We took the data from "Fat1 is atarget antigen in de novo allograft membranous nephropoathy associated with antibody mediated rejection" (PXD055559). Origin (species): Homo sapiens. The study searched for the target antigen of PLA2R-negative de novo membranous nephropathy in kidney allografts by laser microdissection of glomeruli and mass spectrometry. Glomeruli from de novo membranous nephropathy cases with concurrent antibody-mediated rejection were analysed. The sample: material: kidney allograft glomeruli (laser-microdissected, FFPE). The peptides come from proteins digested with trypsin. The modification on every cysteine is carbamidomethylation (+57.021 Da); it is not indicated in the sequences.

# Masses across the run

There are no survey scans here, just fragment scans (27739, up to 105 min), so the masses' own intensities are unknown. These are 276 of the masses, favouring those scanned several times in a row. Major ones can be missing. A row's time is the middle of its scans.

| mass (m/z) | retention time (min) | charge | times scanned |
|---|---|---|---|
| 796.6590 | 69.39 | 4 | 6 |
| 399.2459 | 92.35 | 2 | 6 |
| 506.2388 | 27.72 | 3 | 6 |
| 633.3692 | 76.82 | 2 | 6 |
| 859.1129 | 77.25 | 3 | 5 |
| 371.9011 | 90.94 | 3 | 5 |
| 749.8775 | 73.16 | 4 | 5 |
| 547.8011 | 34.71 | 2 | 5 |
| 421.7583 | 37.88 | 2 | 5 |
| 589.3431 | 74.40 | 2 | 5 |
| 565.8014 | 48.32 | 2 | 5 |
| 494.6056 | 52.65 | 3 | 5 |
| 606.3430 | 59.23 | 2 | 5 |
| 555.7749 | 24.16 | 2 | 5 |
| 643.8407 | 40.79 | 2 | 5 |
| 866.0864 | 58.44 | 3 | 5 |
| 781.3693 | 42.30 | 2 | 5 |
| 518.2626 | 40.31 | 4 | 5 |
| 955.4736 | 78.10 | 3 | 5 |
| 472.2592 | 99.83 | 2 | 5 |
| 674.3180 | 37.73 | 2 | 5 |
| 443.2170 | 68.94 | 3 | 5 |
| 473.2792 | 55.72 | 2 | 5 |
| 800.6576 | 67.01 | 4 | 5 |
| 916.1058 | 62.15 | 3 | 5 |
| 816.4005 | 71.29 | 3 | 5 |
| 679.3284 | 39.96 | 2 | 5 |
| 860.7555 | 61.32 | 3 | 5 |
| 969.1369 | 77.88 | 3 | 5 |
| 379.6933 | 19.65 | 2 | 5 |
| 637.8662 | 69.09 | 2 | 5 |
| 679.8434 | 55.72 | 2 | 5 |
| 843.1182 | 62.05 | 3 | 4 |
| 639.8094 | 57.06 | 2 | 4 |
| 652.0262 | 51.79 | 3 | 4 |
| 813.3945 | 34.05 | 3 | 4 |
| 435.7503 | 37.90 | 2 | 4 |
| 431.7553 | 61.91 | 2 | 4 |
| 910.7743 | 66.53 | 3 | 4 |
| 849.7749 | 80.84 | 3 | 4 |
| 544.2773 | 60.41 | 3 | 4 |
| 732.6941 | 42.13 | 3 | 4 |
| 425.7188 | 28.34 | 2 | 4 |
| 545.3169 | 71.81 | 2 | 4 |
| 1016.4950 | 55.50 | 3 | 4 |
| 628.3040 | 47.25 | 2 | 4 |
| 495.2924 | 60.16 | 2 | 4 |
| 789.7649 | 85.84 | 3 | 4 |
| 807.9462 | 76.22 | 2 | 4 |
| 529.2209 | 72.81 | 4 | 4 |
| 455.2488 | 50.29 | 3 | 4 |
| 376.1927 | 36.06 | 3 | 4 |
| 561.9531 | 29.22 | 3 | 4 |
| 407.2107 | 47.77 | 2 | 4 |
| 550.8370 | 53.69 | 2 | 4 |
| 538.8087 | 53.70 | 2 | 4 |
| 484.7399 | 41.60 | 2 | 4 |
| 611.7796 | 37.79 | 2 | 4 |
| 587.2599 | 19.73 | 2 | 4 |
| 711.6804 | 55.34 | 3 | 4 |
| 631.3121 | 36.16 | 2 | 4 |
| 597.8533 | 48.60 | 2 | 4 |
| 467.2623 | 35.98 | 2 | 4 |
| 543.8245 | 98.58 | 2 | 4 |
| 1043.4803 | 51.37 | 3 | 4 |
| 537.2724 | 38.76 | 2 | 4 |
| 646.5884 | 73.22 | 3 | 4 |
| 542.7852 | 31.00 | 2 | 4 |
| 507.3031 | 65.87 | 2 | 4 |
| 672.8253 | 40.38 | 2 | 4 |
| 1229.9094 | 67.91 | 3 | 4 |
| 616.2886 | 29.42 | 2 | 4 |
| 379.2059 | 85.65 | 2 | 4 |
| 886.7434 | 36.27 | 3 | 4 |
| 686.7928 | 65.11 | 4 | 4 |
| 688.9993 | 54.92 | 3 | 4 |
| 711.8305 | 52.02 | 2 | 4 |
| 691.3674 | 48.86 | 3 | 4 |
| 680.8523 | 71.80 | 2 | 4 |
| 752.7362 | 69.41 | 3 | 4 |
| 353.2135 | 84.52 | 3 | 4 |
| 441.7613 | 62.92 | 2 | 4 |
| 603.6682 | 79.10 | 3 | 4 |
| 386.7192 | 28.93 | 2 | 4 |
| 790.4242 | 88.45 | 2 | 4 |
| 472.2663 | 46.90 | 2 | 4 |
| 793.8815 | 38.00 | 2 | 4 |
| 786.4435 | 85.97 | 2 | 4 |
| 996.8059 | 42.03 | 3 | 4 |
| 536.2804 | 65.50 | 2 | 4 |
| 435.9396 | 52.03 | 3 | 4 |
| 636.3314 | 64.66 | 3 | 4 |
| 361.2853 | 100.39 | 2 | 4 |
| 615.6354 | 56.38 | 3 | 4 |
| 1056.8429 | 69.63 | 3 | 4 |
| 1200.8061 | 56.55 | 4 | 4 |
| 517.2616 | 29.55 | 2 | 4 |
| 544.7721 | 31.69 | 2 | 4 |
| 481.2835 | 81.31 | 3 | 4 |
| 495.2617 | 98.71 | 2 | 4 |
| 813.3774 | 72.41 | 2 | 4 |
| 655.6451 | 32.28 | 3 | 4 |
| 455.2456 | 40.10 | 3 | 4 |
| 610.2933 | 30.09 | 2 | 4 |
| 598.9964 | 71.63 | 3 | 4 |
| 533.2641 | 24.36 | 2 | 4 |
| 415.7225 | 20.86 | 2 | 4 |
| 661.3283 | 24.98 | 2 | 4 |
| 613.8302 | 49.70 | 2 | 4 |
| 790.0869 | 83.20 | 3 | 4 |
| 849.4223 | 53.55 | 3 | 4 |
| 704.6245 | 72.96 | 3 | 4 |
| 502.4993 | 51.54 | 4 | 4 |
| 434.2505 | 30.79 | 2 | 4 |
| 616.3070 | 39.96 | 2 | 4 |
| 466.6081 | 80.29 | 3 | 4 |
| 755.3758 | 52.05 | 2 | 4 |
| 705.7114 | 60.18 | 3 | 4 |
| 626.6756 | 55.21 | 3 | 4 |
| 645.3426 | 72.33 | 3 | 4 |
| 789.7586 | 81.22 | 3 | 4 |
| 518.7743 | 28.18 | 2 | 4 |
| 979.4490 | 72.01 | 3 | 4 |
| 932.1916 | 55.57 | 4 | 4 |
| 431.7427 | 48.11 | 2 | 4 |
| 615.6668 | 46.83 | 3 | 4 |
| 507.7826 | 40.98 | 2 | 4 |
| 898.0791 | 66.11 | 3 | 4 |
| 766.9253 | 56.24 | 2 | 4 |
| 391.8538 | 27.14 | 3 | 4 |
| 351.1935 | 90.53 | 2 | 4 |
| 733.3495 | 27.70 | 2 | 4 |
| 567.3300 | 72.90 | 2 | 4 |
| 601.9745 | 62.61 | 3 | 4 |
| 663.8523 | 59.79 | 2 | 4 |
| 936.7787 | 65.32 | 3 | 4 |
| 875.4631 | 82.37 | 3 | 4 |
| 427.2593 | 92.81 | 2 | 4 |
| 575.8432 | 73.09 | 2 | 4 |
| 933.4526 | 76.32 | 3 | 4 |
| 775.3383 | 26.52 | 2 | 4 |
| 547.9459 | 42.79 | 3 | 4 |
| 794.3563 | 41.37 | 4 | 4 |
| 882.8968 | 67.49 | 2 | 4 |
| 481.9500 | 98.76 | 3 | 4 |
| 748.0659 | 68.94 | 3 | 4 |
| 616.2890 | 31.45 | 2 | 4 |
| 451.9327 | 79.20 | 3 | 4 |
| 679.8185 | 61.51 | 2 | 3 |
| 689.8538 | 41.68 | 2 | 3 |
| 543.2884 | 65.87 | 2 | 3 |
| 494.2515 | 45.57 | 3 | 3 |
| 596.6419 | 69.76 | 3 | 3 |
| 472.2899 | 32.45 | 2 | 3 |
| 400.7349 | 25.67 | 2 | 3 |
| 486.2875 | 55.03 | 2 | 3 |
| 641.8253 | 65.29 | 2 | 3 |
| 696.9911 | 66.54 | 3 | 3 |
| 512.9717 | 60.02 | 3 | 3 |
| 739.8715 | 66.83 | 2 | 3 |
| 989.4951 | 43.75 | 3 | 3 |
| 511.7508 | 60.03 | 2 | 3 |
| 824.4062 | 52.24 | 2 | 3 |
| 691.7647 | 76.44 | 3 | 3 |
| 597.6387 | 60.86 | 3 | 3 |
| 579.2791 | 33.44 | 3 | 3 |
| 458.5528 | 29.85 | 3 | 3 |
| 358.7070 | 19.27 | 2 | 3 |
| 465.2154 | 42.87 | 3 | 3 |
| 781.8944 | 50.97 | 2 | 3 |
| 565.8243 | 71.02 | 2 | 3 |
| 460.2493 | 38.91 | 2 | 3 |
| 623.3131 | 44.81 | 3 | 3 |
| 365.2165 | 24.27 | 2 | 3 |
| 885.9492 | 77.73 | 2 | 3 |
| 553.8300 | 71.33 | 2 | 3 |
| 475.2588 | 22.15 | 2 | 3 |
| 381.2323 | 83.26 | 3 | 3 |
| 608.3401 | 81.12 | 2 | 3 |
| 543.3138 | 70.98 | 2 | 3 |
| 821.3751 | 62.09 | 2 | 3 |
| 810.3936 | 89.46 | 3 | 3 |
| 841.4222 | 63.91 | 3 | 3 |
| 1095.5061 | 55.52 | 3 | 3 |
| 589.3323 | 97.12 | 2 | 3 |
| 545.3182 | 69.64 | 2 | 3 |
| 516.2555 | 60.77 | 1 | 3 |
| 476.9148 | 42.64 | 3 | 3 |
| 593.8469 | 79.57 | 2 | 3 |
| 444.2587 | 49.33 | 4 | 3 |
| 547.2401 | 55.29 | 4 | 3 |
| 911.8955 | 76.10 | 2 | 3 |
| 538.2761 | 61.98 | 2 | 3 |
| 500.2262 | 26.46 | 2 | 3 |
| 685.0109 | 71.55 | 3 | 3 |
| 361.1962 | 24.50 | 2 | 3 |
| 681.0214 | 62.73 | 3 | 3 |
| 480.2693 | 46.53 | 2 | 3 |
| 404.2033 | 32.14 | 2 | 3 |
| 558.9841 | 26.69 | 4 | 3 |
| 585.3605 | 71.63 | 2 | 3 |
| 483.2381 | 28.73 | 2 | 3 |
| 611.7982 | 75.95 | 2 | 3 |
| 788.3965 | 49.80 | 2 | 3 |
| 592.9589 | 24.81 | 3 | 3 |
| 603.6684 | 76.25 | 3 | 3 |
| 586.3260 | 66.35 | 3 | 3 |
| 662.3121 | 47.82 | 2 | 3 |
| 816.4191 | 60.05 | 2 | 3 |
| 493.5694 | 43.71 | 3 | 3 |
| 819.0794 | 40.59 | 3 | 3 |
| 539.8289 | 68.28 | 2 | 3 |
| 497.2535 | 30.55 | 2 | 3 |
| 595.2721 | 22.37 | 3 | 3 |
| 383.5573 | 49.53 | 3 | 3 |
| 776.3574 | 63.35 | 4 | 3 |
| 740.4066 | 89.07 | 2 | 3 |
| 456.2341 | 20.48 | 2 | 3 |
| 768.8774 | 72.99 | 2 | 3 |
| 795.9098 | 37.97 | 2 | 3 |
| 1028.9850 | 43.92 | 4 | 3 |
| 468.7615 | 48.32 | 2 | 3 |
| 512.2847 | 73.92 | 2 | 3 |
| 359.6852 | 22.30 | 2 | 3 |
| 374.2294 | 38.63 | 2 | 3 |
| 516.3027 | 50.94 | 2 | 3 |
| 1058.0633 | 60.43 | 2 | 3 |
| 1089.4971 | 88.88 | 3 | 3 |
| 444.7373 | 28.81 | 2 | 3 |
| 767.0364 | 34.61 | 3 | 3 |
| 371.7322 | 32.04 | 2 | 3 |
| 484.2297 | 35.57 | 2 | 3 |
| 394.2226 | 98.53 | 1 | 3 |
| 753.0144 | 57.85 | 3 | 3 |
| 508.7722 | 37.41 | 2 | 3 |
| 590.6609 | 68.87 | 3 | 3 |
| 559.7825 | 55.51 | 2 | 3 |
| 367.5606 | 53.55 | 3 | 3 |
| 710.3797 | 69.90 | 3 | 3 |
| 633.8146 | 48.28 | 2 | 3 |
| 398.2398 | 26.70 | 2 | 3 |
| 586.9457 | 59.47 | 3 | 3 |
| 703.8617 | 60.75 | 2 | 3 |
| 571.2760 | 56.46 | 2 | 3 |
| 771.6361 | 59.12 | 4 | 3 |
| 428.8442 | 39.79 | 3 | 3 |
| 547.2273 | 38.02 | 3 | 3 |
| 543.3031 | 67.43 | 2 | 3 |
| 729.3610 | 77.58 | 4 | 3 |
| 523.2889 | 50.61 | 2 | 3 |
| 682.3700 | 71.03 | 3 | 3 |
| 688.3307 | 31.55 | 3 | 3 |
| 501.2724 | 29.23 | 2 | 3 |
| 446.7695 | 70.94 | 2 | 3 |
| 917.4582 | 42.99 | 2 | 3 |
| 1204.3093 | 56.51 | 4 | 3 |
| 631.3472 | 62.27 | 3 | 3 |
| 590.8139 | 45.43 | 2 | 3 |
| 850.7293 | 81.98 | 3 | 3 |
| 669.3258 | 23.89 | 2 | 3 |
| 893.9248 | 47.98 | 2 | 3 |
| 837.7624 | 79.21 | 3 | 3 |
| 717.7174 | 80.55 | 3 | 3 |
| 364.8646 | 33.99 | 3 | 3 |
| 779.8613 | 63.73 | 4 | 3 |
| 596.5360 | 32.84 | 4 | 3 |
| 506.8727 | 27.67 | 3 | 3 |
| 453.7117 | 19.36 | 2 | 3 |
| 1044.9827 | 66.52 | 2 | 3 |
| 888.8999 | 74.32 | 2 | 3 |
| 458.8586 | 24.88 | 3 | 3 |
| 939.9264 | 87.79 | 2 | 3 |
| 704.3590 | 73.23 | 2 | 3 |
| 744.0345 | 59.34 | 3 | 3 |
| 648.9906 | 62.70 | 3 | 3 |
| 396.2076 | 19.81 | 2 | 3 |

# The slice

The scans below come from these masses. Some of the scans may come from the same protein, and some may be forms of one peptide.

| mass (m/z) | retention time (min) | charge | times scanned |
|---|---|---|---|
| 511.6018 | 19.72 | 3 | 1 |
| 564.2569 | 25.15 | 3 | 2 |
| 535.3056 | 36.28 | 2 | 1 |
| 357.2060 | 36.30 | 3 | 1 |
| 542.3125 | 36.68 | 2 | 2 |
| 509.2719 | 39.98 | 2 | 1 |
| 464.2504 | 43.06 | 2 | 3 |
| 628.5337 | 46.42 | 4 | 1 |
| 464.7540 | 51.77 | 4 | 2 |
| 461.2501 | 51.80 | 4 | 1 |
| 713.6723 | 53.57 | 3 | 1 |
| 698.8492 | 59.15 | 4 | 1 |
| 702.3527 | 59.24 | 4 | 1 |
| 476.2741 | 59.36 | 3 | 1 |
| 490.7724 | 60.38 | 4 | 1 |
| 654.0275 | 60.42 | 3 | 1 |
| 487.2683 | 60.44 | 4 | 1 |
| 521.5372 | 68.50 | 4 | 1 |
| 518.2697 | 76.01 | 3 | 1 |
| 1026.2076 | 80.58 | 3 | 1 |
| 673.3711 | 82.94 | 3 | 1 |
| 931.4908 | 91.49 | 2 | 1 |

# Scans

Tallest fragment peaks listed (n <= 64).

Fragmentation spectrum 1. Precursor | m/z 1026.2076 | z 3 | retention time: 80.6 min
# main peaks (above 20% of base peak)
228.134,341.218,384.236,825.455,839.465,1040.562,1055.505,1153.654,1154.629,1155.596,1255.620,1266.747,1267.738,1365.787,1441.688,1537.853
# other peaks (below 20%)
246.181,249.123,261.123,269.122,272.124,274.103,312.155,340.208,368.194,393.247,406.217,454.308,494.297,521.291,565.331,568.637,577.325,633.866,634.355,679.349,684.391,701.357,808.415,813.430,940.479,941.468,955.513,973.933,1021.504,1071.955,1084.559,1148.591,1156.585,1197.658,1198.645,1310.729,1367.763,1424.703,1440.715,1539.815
Suggested sequence: NIILEEGK(me)EILVGDVGQTVDDPYATFVK
Assignment confidence: 0.50
Not ruled out: NIILEEGKE(me)ILVGDVGQTVDDPYATFVK - 0.10; NIILE(me)EGKEILVGDVGQTVDDPYATFVK - 0.10; NIILEE(me)GKEILVGDVGQTVDDPYATFVK - 0.10
Localization is not certain.
Peak labels (best match): 246.18 (y2), 393.25 (y3), 494.30 (y4), 565.33 (y5), 825.46 (y7), 940.48 (y8), 1055.51 (y9), 1255.62 (y11), 1440.72 (y13), 1154.63 (y21++), 228.13 (b2), 341.22 (b3), 454.31 (b4), 1040.56 (b9), 1153.65 (b10), 577.33 (b10++), 1266.75 (b11), 633.87 (b11++), 1365.79 (b12), 1537.85 (b14), 808.42 (y7-NH3), 249.12 (internal TF), 261.12 (internal PY), 272.12 (internal VGD), 679.35 (internal PYATFV)

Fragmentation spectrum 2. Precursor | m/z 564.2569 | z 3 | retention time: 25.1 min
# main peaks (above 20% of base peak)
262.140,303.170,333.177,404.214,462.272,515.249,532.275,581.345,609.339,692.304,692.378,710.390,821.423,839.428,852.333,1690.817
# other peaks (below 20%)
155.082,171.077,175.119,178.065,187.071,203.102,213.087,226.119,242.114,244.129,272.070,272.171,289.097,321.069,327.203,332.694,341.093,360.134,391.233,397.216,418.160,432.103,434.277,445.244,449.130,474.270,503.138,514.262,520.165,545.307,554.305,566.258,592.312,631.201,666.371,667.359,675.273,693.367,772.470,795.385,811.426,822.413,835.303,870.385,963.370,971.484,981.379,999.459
Suggested sequence: YK(me2)AAFTECCQAADK
Assignment confidence: 0.85
Not ruled out: none found
Peak labels: 262.14 (y2), 333.18 (y3), 404.21 (y4), 532.28 (y5), 692.30 (y6), 852.33 (y7), 981.38 (y8), 391.23 (b3), 462.27 (b4), 609.34 (b5), 710.39 (b6), 839.43 (b7), 999.46 (b8), 244.13 (y2-H2O), 514.26 (y5-H2O), 515.25 (y5-NH3), 675.27 (y6-NH3), 835.30 (y7-NH3), 418.16 (y7-NH3++), 963.37 (y8-H2O), 303.17 (b2-NH3), 445.24 (b4-NH3), 592.31 (b5-NH3), 692.38 (b6-H2O), 693.37 (b6-NH3), 821.42 (b7-H2O), 822.41 (b7-NH3), 434.28 (a4), 581.35 (a5), 187.07 (internal AD), 289.10 (internal CQ), 321.07 (internal CC), 360.13 (internal CQA), 449.13 (internal CCQ), 520.17 (internal CCQA)

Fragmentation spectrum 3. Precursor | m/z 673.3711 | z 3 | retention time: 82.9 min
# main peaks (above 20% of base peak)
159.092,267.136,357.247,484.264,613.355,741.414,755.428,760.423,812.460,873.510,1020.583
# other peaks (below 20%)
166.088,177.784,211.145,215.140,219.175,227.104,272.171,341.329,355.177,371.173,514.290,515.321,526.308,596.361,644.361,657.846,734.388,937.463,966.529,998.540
Suggested sequence: K(me)E(me)DLVFIFWAPESAPLK
Assignment confidence: 0.45
Not ruled out: K(me)ED(me)LVFIFWAPESAPLK - 0.35; KE(me)D(me)LVFIFWAPESAPLK - 0.05
Localization is not certain.
Peak labels (best match): 357.25 (y3), 515.32 (y5), 644.36 (y6), 741.41 (y7), 812.46 (y8), 998.54 (y9), 514.29 (b4), 613.36 (b5), 760.42 (b6), 873.51 (b7), 1020.58 (b8), 211.15 (internal PL), 227.10 (internal PE), 355.18 (internal WAP), 159.09 (imm. W)

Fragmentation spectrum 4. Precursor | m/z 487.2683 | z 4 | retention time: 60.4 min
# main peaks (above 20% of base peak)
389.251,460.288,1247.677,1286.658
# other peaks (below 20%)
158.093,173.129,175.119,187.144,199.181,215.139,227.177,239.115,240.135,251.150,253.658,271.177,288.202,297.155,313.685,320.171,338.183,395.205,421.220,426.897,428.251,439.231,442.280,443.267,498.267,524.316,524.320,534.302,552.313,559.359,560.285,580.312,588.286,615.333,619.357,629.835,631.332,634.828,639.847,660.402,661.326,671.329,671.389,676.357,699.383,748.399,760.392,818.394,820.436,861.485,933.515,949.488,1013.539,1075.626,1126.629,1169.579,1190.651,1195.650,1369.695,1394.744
Suggested sequence: SLHTLFGDK(me)LCTVATLR
Assignment confidence: 0.85
Not ruled out: none found
Peak labels: 175.12 (y1), 288.20 (y2), 389.25 (y3), 460.29 (y4), 559.36 (y5), 660.40 (y6), 820.44 (y7), 933.52 (y8), 1075.63 (y9), 1190.65 (y10), 1247.68 (y11), 1394.74 (y12), 338.18 (b3), 439.23 (b4), 552.31 (b5), 699.38 (b6), 1013.54 (b9), 1126.63 (b10), 1286.66 (b11), 158.09 (y1-NH3), 271.18 (y2-NH3), 442.28 (y4-H2O), 443.27 (y4-NH3), 615.33 (y11-H2O++), 320.17 (b3-H2O), 421.22 (b4-H2O), 534.30 (b5-H2O), 498.27 (b9-H2O++), 634.83 (b11-H2O++), 1369.70 (b12-H2O), 173.13 (a2), 524.32 (a5), 671.39 (a6), 187.14 (internal TL-CO), 215.14 (internal TL), 239.12 (internal HT), 251.15 (internal LH), 428.25 (internal GDK(me)L)

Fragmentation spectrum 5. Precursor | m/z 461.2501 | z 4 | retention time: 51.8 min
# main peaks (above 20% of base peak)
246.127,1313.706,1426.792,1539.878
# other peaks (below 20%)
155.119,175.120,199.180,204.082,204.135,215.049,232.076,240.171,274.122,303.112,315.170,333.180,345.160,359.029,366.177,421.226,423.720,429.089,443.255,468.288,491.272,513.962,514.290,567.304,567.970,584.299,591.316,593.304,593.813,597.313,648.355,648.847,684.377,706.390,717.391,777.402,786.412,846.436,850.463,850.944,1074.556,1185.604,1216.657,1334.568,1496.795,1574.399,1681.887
Suggested sequence: AACLLPK(me)LDELRDEGK
Assignment confidence: 0.85
Not ruled out: none found
Peak labels: 204.14 (y2), 333.18 (y3), 717.39 (y6), 846.44 (y7), 423.72 (y7++), 1074.56 (y9), 1216.66 (y10), 1313.71 (y11), 1426.79 (y12), 1539.88 (y13), 513.96 (y13+++), 850.46 (y14++), 567.30 (y14+++), 303.11 (b3), 315.17 (y3-H2O), 648.36 (y11-H2O++), 648.85 (y11-NH3++), 1681.89 (y14-H2O), 204.08 (internal AC-CO), 232.08 (internal AC), 240.17 (internal PK(me)), 246.13 (internal CL-CO), 274.12 (internal CL), 345.16 (internal ACL)

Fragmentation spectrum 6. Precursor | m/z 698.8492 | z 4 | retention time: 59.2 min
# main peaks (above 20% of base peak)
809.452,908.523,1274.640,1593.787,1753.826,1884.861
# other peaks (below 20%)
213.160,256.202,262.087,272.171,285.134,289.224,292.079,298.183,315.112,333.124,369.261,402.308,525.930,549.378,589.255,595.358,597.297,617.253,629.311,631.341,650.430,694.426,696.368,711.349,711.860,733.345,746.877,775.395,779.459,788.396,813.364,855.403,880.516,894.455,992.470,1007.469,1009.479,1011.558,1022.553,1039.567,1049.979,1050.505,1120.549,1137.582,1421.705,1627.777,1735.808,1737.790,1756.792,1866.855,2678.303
Suggested sequence: LVRPEVDVMCTAFHDNEETFLK(me)K
Assignment confidence: 0.80
Not ruled out: LVRPEVDVMCTAFHDNEETFLKK(me) - 0.10
Localization is not certain.
Peak labels (best match): 289.22 (y2), 402.31 (y3), 549.38 (y4), 650.43 (y5), 779.46 (y6), 1022.55 (y8), 1137.58 (y9), 1274.64 (y10), 1421.71 (y11), 711.35 (y11++), 746.88 (y12++), 1593.79 (y13), 1753.83 (y14), 992.47 (y16++), 1049.98 (y17++), 733.35 (y18+++), 213.16 (b2), 369.26 (b3), 595.36 (b5), 298.18 (b5++), 694.43 (b6), 809.45 (b7), 908.52 (b8), 1039.57 (b9), 1884.86 (b16), 1007.47 (b17++), 1120.55 (y9-NH3), 629.31 (y10-NH3++), 788.40 (y13-H2O++), 1735.81 (y14-H2O), 1866.86 (b16-H2O), 256.20 (internal LK(me)), 262.09 (internal CT), 285.13 (internal FH), 292.08 (internal MC), 315.11 (internal CTA-H2O), 333.12 (internal CTA)

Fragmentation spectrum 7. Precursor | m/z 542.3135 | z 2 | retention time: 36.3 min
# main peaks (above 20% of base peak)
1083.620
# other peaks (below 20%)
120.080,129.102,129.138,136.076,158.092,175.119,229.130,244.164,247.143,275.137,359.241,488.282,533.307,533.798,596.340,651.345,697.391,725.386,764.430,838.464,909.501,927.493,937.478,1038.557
Suggested sequence: (me2)-KYLYEIAR
Assignment confidence: 0.70
Not ruled out: K(me2)YLYEIAR - 0.20
Localization is not certain.
Peak labels (best match): 175.12 (y1), 359.24 (y3), 488.28 (y4), 651.35 (y5), 764.43 (y6), 927.49 (y7), 596.34 (b4), 725.39 (b5), 838.46 (b6), 909.50 (b7), 158.09 (y1-NH3), 229.13 (y2-NH3), 129.14 (a1), 697.39 (a5), 533.31 (prec-H2O++), 533.80 (prec-NH3++), 1083.62 (prec), 136.08 (imm. Y)

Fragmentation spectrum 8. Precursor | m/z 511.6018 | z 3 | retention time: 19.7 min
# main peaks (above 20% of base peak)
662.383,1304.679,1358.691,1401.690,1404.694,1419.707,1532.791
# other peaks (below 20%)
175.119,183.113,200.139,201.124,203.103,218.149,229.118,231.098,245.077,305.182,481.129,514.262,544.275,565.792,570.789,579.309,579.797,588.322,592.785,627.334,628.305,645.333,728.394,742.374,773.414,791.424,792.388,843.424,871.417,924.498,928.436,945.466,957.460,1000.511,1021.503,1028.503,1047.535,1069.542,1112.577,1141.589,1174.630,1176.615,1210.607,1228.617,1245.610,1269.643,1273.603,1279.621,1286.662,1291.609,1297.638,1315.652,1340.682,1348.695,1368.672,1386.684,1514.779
Suggested sequence: LDELRDEGK(me)ASSAK
Assignment confidence: 0.85
Not ruled out: none found
Peak labels: 218.15 (y2), 305.18 (y3), 662.38 (y7), 791.42 (y8), 588.32 (y11++), 1304.68 (y12), 1419.71 (y13), 229.12 (b2), 742.37 (b6), 871.42 (b7), 928.44 (b8), 1141.59 (b10), 1228.62 (b11), 1315.65 (b12), 1386.68 (b13), 200.14 (y2-H2O), 773.41 (y8-H2O), 1286.66 (y12-H2O), 1401.69 (y13-H2O), 1210.61 (b11-H2O), 1297.64 (b12-H2O), 1368.67 (b13-H2O), 201.12 (a2), 843.42 (a7), 1358.69 (a13), 1532.79 (prec), 245.08 (internal DE), 514.26 (internal DELR)

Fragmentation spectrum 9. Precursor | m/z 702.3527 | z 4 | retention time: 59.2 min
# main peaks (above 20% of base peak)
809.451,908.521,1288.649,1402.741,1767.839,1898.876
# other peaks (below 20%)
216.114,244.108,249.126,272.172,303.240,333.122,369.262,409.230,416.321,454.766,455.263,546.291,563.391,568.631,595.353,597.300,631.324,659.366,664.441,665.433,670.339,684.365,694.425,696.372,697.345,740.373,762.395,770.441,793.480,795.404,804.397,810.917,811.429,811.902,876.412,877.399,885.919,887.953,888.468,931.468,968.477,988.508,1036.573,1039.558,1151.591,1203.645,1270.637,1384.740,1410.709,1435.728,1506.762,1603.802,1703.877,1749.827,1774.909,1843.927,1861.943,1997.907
Suggested sequence: LVRPEVDVMCTAFHDNEETFLK(me2)K
Assignment confidence: 0.80
Not ruled out: LVRPEVDVMCTAFHDNEETFLKK(me2) - 0.05
Localization is not certain.
Peak labels (best match): 303.24 (y2), 416.32 (y3), 563.39 (y4), 664.44 (y5), 793.48 (y6), 1036.57 (y8), 1151.59 (y9), 1288.65 (y10), 1435.73 (y11), 1506.76 (y12), 804.40 (y13++), 1767.84 (y14), 1898.88 (y15), 369.26 (b3), 595.35 (b5), 694.43 (b6), 809.45 (b7), 908.52 (b8), 454.77 (b8++), 1039.56 (b9), 885.92 (b15++), 1270.64 (y10-H2O), 795.40 (y13-H2O++), 1749.83 (y14-H2O), 877.40 (b15-NH3++), 333.12 (internal CTA), 455.26 (b8++ iso1)

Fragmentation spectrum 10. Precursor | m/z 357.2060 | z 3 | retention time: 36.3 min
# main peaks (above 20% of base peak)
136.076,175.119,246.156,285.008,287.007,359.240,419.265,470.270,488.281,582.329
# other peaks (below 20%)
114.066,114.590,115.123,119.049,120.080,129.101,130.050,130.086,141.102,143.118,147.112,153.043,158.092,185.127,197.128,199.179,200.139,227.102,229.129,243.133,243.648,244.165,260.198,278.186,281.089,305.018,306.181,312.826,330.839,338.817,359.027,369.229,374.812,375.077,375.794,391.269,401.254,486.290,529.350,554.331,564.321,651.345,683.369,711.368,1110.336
Suggested sequence: K(me)YLYEIAR
Assignment confidence: 0.90
Not ruled out: none found
Peak labels: 175.12 (y1), 246.16 (y2), 359.24 (y3), 488.28 (y4), 651.35 (y5), 306.18 (b2), 419.27 (b3), 582.33 (b4), 711.37 (b5), 158.09 (y1-NH3), 229.13 (y2-NH3), 470.27 (y4-H2O), 401.25 (b3-H2O), 564.32 (b4-H2O), 115.12 (a1), 278.19 (a2), 391.27 (a3), 554.33 (a4), 185.13 (internal IA), 243.13 (internal EI), 136.08 (imm. Y)

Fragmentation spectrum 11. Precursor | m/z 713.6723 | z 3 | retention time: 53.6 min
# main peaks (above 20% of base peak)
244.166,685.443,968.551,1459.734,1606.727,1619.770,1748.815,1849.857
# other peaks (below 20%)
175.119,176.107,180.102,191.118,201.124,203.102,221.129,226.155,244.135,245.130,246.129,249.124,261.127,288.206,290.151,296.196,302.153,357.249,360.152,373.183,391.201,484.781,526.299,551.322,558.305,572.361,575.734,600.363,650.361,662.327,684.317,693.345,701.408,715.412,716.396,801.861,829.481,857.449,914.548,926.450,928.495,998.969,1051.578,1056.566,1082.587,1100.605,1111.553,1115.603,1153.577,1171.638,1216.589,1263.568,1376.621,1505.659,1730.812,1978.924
Suggested sequence: AAFTECCQAADK(me)AACLLPK
Assignment confidence: 0.85
Not ruled out: none found
Peak labels: 244.17 (y2), 357.25 (y3), 701.41 (y6), 914.55 (y8), 1100.61 (y10), 1171.64 (y11), 650.36 (y12++), 1459.73 (y13), 1619.77 (y14), 1748.82 (y15), 1849.86 (y16), 998.97 (y17++), 290.15 (b3), 391.20 (b4), 226.16 (y2-H2O), 1082.59 (y10-H2O), 1730.81 (y15-H2O), 1978.92 (y17-H2O), 373.18 (b4-H2O), 221.13 (internal FT-CO), 249.12 (internal FT)

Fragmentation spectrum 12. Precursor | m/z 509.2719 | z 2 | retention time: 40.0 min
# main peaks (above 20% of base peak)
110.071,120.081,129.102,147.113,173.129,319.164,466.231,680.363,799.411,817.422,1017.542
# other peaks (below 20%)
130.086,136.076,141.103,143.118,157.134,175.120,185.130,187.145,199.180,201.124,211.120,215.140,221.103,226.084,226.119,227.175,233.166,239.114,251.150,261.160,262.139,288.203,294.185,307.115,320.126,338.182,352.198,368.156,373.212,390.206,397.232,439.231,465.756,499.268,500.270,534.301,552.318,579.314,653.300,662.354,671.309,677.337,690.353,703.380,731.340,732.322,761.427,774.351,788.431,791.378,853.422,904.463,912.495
Against scan 4, the neutral mass is about 928.51 Da lighter. Recurring here: that scan's b3, b4 and b5. Moved by the same mass: scan 4's y9 to 147.11 (y1 here), y10 to 262.14 (y2 here), y11 to 319.16 (y3 here), y12 to 466.23 (y4 here).
Suggested sequence: SLHTLFGDK
Assignment confidence: 0.99
Not ruled out: none found
Peak labels: 147.11 (y1), 262.14 (y2), 319.16 (y3), 466.23 (y4), 579.31 (y5), 680.36 (y6), 817.42 (y7), 465.76 (y8++), 201.12 (b2), 338.18 (b3), 439.23 (b4), 552.32 (b5), 129.10 (y1-H2O), 130.09 (y1-NH3), 662.35 (y6-H2O), 799.41 (y7-H2O), 912.50 (y8-H2O), 534.30 (b5-H2O), 853.42 (b8-H2O), 173.13 (a2), 500.27 (prec-H2O++), 1017.54 (prec), 187.15 (internal TL-CO), 211.12 (internal HT-CO), 215.14 (internal TL), 221.10 (internal HT-H2O), 233.17 (internal LF-CO), 239.11 (internal HT), 251.15 (internal LH), 261.16 (internal LF), 320.13 (internal FGD), 352.20 (internal LHT), 499.27 (internal HTLF), 110.07 (imm. H), 120.08 (imm. F)

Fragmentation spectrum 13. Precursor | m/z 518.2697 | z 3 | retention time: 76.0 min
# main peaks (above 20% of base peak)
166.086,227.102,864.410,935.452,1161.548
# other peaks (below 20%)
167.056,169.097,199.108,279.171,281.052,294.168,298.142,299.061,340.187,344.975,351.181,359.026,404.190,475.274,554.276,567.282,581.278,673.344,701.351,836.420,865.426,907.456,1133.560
Suggested sequence: RHPYFYAPELLF
Assignment confidence: 0.99
Not ruled out: none found
Peak labels: 166.09 (y1), 279.17 (y2), 294.17 (b2), 554.28 (b4), 701.35 (b5), 351.18 (b5++), 864.41 (b6), 935.45 (b7), 1161.55 (b9), 581.28 (b9++), 836.42 (a6), 907.46 (a7), 1133.56 (a9), 169.10 (internal AP), 199.11 (internal PE-CO), 227.10 (internal PE), 298.14 (internal APE), 340.19 (internal PEL)

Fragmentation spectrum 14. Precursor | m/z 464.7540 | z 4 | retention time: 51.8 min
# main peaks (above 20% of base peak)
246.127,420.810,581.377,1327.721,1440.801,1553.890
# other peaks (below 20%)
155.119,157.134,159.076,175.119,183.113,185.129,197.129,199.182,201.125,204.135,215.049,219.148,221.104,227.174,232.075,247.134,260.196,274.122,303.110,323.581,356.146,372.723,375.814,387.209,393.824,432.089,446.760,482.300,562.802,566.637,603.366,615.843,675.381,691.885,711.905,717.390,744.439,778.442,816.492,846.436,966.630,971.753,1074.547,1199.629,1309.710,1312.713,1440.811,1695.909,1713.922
Compared with scan 5, the neutral mass is about 14.02 Da heavier. Shared peaks include that scan's b3, y2, y6, y7 and y9. Moved by the same mass: that scan's y11 to 1327.72, y12 to 1440.80, y13 to 1553.89.
Suggested sequence: AACLLPK(me2)LDELRDEGK
Assignment confidence: 0.90
Not ruled out: none found
Peak labels: 204.14 (y2), 717.39 (y6), 846.44 (y7), 1074.55 (y9), 615.84 (y10++), 1327.72 (y11), 1440.80 (y12), 1553.89 (y13), 1713.92 (y14), 303.11 (b3), 1309.71 (y11-H2O), 711.91 (y12-H2O++), 1695.91 (y14-H2O), 199.18 (internal LL-CO), 227.17 (internal LL), 232.08 (internal AC), 246.13 (internal CL-CO), 274.12 (internal CL), 387.21 (internal CLL), 482.30 (internal PK(me2)LD)

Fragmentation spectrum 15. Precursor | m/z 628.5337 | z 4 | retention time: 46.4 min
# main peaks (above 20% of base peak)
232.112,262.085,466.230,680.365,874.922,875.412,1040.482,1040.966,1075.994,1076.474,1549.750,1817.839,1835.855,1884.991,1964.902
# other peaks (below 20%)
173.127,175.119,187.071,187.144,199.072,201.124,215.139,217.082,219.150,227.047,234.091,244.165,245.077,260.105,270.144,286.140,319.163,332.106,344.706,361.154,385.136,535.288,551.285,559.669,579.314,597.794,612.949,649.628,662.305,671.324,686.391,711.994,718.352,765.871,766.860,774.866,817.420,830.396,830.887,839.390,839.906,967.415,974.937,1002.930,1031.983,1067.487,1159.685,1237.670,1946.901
Suggested sequence: not identified

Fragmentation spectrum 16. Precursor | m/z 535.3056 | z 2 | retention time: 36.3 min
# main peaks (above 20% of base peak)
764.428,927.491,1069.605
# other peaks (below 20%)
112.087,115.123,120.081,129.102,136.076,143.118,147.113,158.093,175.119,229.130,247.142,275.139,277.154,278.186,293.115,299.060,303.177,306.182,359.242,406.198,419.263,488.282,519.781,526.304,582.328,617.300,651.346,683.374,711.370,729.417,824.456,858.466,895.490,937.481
Same neutral mass as scan 10, at another charge and at about the same time. The peaks in common include that scan's b2, b3, b4, b5, y1, y3, y4 and y5.
Suggested sequence: K(me)YLYEIAR
Assignment confidence: 0.90
Not ruled out: none found
Peak labels: 175.12 (y1), 359.24 (y3), 488.28 (y4), 651.35 (y5), 764.43 (y6), 927.49 (y7), 306.18 (b2), 419.26 (b3), 582.33 (b4), 711.37 (b5), 824.46 (b6), 895.49 (b7), 158.09 (y1-NH3), 229.13 (y2-NH3), 115.12 (a1), 278.19 (a2), 683.37 (a5), 526.30 (prec-H2O++), 1069.61 (prec), 277.15 (internal YL), 293.12 (internal YE), 406.20 (internal LYE), 112.09 (imm. R-NH3), 136.08 (imm. Y)

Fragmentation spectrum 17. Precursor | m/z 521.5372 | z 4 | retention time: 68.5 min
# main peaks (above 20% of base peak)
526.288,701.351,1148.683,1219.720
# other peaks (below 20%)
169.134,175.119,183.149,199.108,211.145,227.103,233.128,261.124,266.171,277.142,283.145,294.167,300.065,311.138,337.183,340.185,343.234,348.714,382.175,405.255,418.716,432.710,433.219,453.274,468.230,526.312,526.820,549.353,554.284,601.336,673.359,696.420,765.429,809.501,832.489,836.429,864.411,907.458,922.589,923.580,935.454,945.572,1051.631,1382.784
Against scan 13, this peptide measures about 530.33 Da heavier. Recurring here: scan 13's b2, b4, b5, b6 and b7. Shifted by that mass: that scan's y1 to 696.42 (y5 here), y2 to 809.50 (y6 here).
Suggested sequence: RHPYFYAPELLFFAK(me2)R
Assignment confidence: 0.85
Not ruled out: none found
Peak labels: 175.12 (y1), 549.35 (y4), 696.42 (y5), 348.71 (y5++), 809.50 (y6), 405.26 (y6++), 922.59 (y7), 1051.63 (y8), 1148.68 (y9), 1219.72 (y10), 1382.78 (y11), 765.43 (y12++), 294.17 (b2), 554.28 (b4), 701.35 (b5), 864.41 (b6), 432.71 (b6++), 935.45 (b7), 468.23 (b7++), 277.14 (b2-NH3), 266.17 (a2), 526.29 (a4), 673.36 (a5), 907.46 (a7), 199.11 (internal PE-CO), 227.10 (internal PE), 233.13 (internal PY-CO), 261.12 (internal PY), 283.15 (internal YF-CO), 311.14 (internal YF), 340.19 (internal PEL), 382.18 (internal FYA), 453.27 (internal PELL)

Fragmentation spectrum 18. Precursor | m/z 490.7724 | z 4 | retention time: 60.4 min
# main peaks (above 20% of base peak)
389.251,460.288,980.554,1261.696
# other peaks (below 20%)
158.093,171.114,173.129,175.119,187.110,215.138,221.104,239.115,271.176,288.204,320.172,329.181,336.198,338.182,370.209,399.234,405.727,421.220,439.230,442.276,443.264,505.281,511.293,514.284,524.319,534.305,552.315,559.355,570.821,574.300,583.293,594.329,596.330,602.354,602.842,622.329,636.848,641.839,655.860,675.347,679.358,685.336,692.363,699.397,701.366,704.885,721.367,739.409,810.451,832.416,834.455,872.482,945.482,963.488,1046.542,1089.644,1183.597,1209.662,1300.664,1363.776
Against scan 4, the neutral mass is about 14.02 Da heavier. Shared peaks include scan 4's b3, b4, b5, y1, y2, y3, y4 and y5. Moved by the same mass: scan 4's b11 to 1300.66, y9 to 1089.64, y11 to 1261.70.
Suggested sequence: SLHTLFGDK(me2)LCTVATLR
Assignment confidence: 0.90
Not ruled out: none found
Peak labels: 175.12 (y1), 288.20 (y2), 389.25 (y3), 460.29 (y4), 559.36 (y5), 1089.64 (y9), 602.84 (y10++), 1261.70 (y11), 704.89 (y12++), 338.18 (b3), 439.23 (b4), 552.32 (b5), 514.28 (b9++), 570.82 (b10++), 1300.66 (b11), 701.37 (b12++), 158.09 (y1-NH3), 271.18 (y2-NH3), 442.28 (y4-H2O), 443.26 (y4-NH3), 594.33 (y10-NH3++), 320.17 (b3-H2O), 421.22 (b4-H2O), 534.31 (b5-H2O), 505.28 (b9-H2O++), 641.84 (b11-H2O++), 692.36 (b12-H2O++), 173.13 (a2), 524.32 (a5), 171.11 (internal VA), 215.14 (internal TL), 221.10 (internal HT-H2O), 239.12 (internal HT), 329.18 (internal GDK(me2))

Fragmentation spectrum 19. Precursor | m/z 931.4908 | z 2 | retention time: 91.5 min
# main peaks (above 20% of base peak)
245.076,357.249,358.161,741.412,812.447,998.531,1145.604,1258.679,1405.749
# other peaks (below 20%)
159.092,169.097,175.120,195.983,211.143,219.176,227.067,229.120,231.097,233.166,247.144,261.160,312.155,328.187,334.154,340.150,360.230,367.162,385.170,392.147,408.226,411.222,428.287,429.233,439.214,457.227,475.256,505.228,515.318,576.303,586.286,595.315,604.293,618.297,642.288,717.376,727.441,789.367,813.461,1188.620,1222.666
Suggested sequence: EDLVFIFWAPESAPLK
Assignment confidence: 0.99
Not ruled out: none found
Peak labels: 357.25 (y3), 428.29 (y4), 515.32 (y5), 741.41 (y7), 812.45 (y8), 998.53 (y9), 1145.60 (y10), 1258.68 (y11), 1405.75 (y12), 245.08 (b2), 358.16 (b3), 457.23 (b4), 604.29 (b5), 717.38 (b6), 227.07 (b2-H2O), 340.15 (b3-H2O), 439.21 (b4-H2O), 586.29 (b5-H2O), 429.23 (a4), 576.30 (a5), 169.10 (internal AP), 211.14 (internal PL), 229.12 (internal DL), 233.17 (internal FI-CO), 247.14 (internal VF), 261.16 (internal FI), 328.19 (internal DLV), 334.15 (internal FW), 360.23 (internal LVF), 385.17 (internal APES), 408.23 (internal FIF), 475.26 (internal DLVF), 159.09 (imm. W)

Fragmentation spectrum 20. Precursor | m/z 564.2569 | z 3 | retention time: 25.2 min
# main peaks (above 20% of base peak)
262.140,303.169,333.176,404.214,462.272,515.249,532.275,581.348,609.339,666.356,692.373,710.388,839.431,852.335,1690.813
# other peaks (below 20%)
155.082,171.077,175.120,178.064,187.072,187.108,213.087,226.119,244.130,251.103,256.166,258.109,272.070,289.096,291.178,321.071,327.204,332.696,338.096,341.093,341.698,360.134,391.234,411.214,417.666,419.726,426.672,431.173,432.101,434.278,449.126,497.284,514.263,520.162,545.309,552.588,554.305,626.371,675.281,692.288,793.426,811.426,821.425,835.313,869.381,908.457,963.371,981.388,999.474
The same precursor as scan 2 and at about the same time. The peaks in common include that scan's b6, b7, y2, y3, y4, y5, y7 and y8.
Suggested sequence: YK(me2)AAFTECCQAADK
Assignment confidence: 0.85
Not ruled out: none found
Peak labels: 262.14 (y2), 333.18 (y3), 404.21 (y4), 532.28 (y5), 852.34 (y7), 426.67 (y7++), 981.39 (y8), 391.23 (b3), 462.27 (b4), 609.34 (b5), 710.39 (b6), 839.43 (b7), 244.13 (y2-H2O), 514.26 (y5-H2O), 515.25 (y5-NH3), 675.28 (y6-NH3), 835.31 (y7-NH3), 417.67 (y7-H2O++), 963.37 (y8-H2O), 303.17 (b2-NH3), 692.37 (b6-H2O), 821.43 (b7-H2O), 411.21 (b7-H2O++), 434.28 (a4), 581.35 (a5), 187.07 (internal AD), 258.11 (internal AAD), 289.10 (internal CQ), 321.07 (internal CC), 360.13 (internal CQA), 431.17 (internal CQAA), 449.13 (internal CCQ), 520.16 (internal CCQA)

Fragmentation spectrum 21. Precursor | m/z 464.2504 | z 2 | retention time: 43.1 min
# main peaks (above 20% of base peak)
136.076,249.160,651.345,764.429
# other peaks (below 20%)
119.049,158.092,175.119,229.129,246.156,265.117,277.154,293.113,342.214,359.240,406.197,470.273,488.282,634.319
Compared with scan 10, the neutral mass is about 142.11 Da lighter. Shared peaks include scan 10's y1, y2, y3, y4 and y5. Shifted by that mass: that scan's b3 to 277.15 (b2 here).
Suggested sequence: YLYEIAR
Assignment confidence: 0.99
Not ruled out: none found
Peak labels: 175.12 (y1), 246.16 (y2), 359.24 (y3), 488.28 (y4), 651.35 (y5), 764.43 (y6), 277.15 (b2), 158.09 (y1-NH3), 229.13 (y2-NH3), 342.21 (y3-NH3), 470.27 (y4-H2O), 634.32 (y5-NH3), 249.16 (a2), 265.12 (internal YE-CO), 293.11 (internal YE), 406.20 (internal LYE), 136.08 (imm. Y)

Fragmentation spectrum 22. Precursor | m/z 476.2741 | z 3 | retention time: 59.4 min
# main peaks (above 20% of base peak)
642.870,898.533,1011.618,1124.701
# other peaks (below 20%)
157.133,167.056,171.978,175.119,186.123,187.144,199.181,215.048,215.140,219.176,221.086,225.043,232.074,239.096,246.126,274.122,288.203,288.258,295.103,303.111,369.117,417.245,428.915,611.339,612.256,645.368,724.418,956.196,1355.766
Compared with scan 14, the neutral mass is about 429.19 Da lighter. Shared peaks include scan 14's b3. Shifted by that mass: scan 14's y6 to 288.20 (y2 here), y7 to 417.25 (y3 here), y11 to 898.53 (y7 here), y12 to 1011.62 (y8 here), y13 to 1124.70 (y9 here).
Suggested sequence: AACLLPK(me2)LDELR
Assignment confidence: 0.85
Not ruled out: none found
Peak labels: 175.12 (y1), 288.20 (y2), 417.25 (y3), 898.53 (y7), 1011.62 (y8), 1124.70 (y9), 642.87 (y10++), 428.92 (y10+++), 1355.77 (y11), 303.11 (b3), 232.07 (internal AC), 246.13 (internal CL-CO), 274.12 (internal CL), 611.34 (internal PK(me2)LDE), 724.42 (internal PK(me2)LDEL)

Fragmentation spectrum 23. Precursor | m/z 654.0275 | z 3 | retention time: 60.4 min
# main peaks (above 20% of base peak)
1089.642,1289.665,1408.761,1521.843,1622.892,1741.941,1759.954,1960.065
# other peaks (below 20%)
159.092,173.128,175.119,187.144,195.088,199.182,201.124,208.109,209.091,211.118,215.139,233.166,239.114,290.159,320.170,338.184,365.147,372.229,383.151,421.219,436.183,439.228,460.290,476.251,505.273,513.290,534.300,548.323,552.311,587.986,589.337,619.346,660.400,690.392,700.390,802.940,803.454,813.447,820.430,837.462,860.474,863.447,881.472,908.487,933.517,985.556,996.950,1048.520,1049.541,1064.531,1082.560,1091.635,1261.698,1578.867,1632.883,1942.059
The same neutral mass as scan 18, at another charge and at about the same time. Recurring here: that scan's b3, b4, b5, y1, y4, y9 and y11.
Suggested sequence: SLHTLFGDK(me2)LCTVATLR
Assignment confidence: 0.90
Not ruled out: none found
Peak labels: 175.12 (y1), 460.29 (y4), 660.40 (y6), 820.43 (y7), 933.52 (y8), 1089.64 (y9), 1261.70 (y11), 1408.76 (y12), 1521.84 (y13), 1622.89 (y14), 1759.95 (y15), 201.12 (b2), 338.18 (b3), 439.23 (b4), 552.31 (b5), 372.23 (y3-NH3), 802.94 (y14-H2O++), 1741.94 (y15-H2O), 320.17 (b3-H2O), 421.22 (b4-H2O), 534.30 (b5-H2O), 505.27 (b9-H2O++), 173.13 (a2), 1960.07 (prec), 187.14 (internal TL-CO), 211.12 (internal HT-CO), 215.14 (internal TL), 239.11 (internal HT), 476.25 (internal FGDK(me2))

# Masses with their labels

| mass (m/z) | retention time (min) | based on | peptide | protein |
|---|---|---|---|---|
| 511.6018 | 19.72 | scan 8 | LDELRDEGK(me)ASSAK | ALB |
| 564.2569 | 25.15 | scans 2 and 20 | YK(me2)AAFTECCQAADK | ALB |
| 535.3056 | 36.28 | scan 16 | K(me)YLYEIAR | ALB |
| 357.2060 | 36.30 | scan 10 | K(me)YLYEIAR | ALB |
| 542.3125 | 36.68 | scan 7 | (me2)-KYLYEIAR (site uncertain) | ALB |
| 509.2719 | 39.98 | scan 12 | SLHTLFGDK | ALB |
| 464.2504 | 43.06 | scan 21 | YLYEIAR | ALB |
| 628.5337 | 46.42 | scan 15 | unlabelled | - |
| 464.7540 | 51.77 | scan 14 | AACLLPK(me2)LDELRDEGK | ALB |
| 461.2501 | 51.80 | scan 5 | AACLLPK(me)LDELRDEGK | ALB |
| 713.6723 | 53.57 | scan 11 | AAFTECCQAADK(me)AACLLPK | ALB |
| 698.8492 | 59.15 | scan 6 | LVRPEVDVMCTAFHDNEETFLK(me)K (site uncertain) | ALB |
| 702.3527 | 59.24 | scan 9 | LVRPEVDVMCTAFHDNEETFLK(me2)K (site uncertain) | ALB |
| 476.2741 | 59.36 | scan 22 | AACLLPK(me2)LDELR | ALB |
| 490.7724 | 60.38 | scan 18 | SLHTLFGDK(me2)LCTVATLR | ALB |
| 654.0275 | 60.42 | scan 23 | SLHTLFGDK(me2)LCTVATLR | ALB |
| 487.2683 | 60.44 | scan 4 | SLHTLFGDK(me)LCTVATLR | ALB |
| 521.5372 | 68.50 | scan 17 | RHPYFYAPELLFFAK(me2)R | ALB |
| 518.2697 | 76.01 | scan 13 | RHPYFYAPELLF | ALB |
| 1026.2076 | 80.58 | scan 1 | NIILEEGK(me)EILVGDVGQTVDDPYATFVK (site uncertain) | CFL1 |
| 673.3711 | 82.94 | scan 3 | K(me)E(me)DLVFIFWAPESAPLK (site uncertain) | CFL1 (or a close relative) |
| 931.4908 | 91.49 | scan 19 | EDLVFIFWAPESAPLK | CFL1 (or a close relative) |

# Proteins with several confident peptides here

- Scans 1, 3 and 19: 3 peptides of Cofilin-1 (CFL1, P23528). These scans cover residues 46-73 and 96-112 of its 166 residues. 2 of the peptides could also come from a close relative.
- Scans 2, 4, 5, 6, 7, 8, 9, 10, 11, 12, 13, 14, 16, 17, 18, 20, 21, 22 and 23: 12 peptides of Albumin (ALB, P02768). These scans cover residues 89-105 and 139-219 of its 609 residues.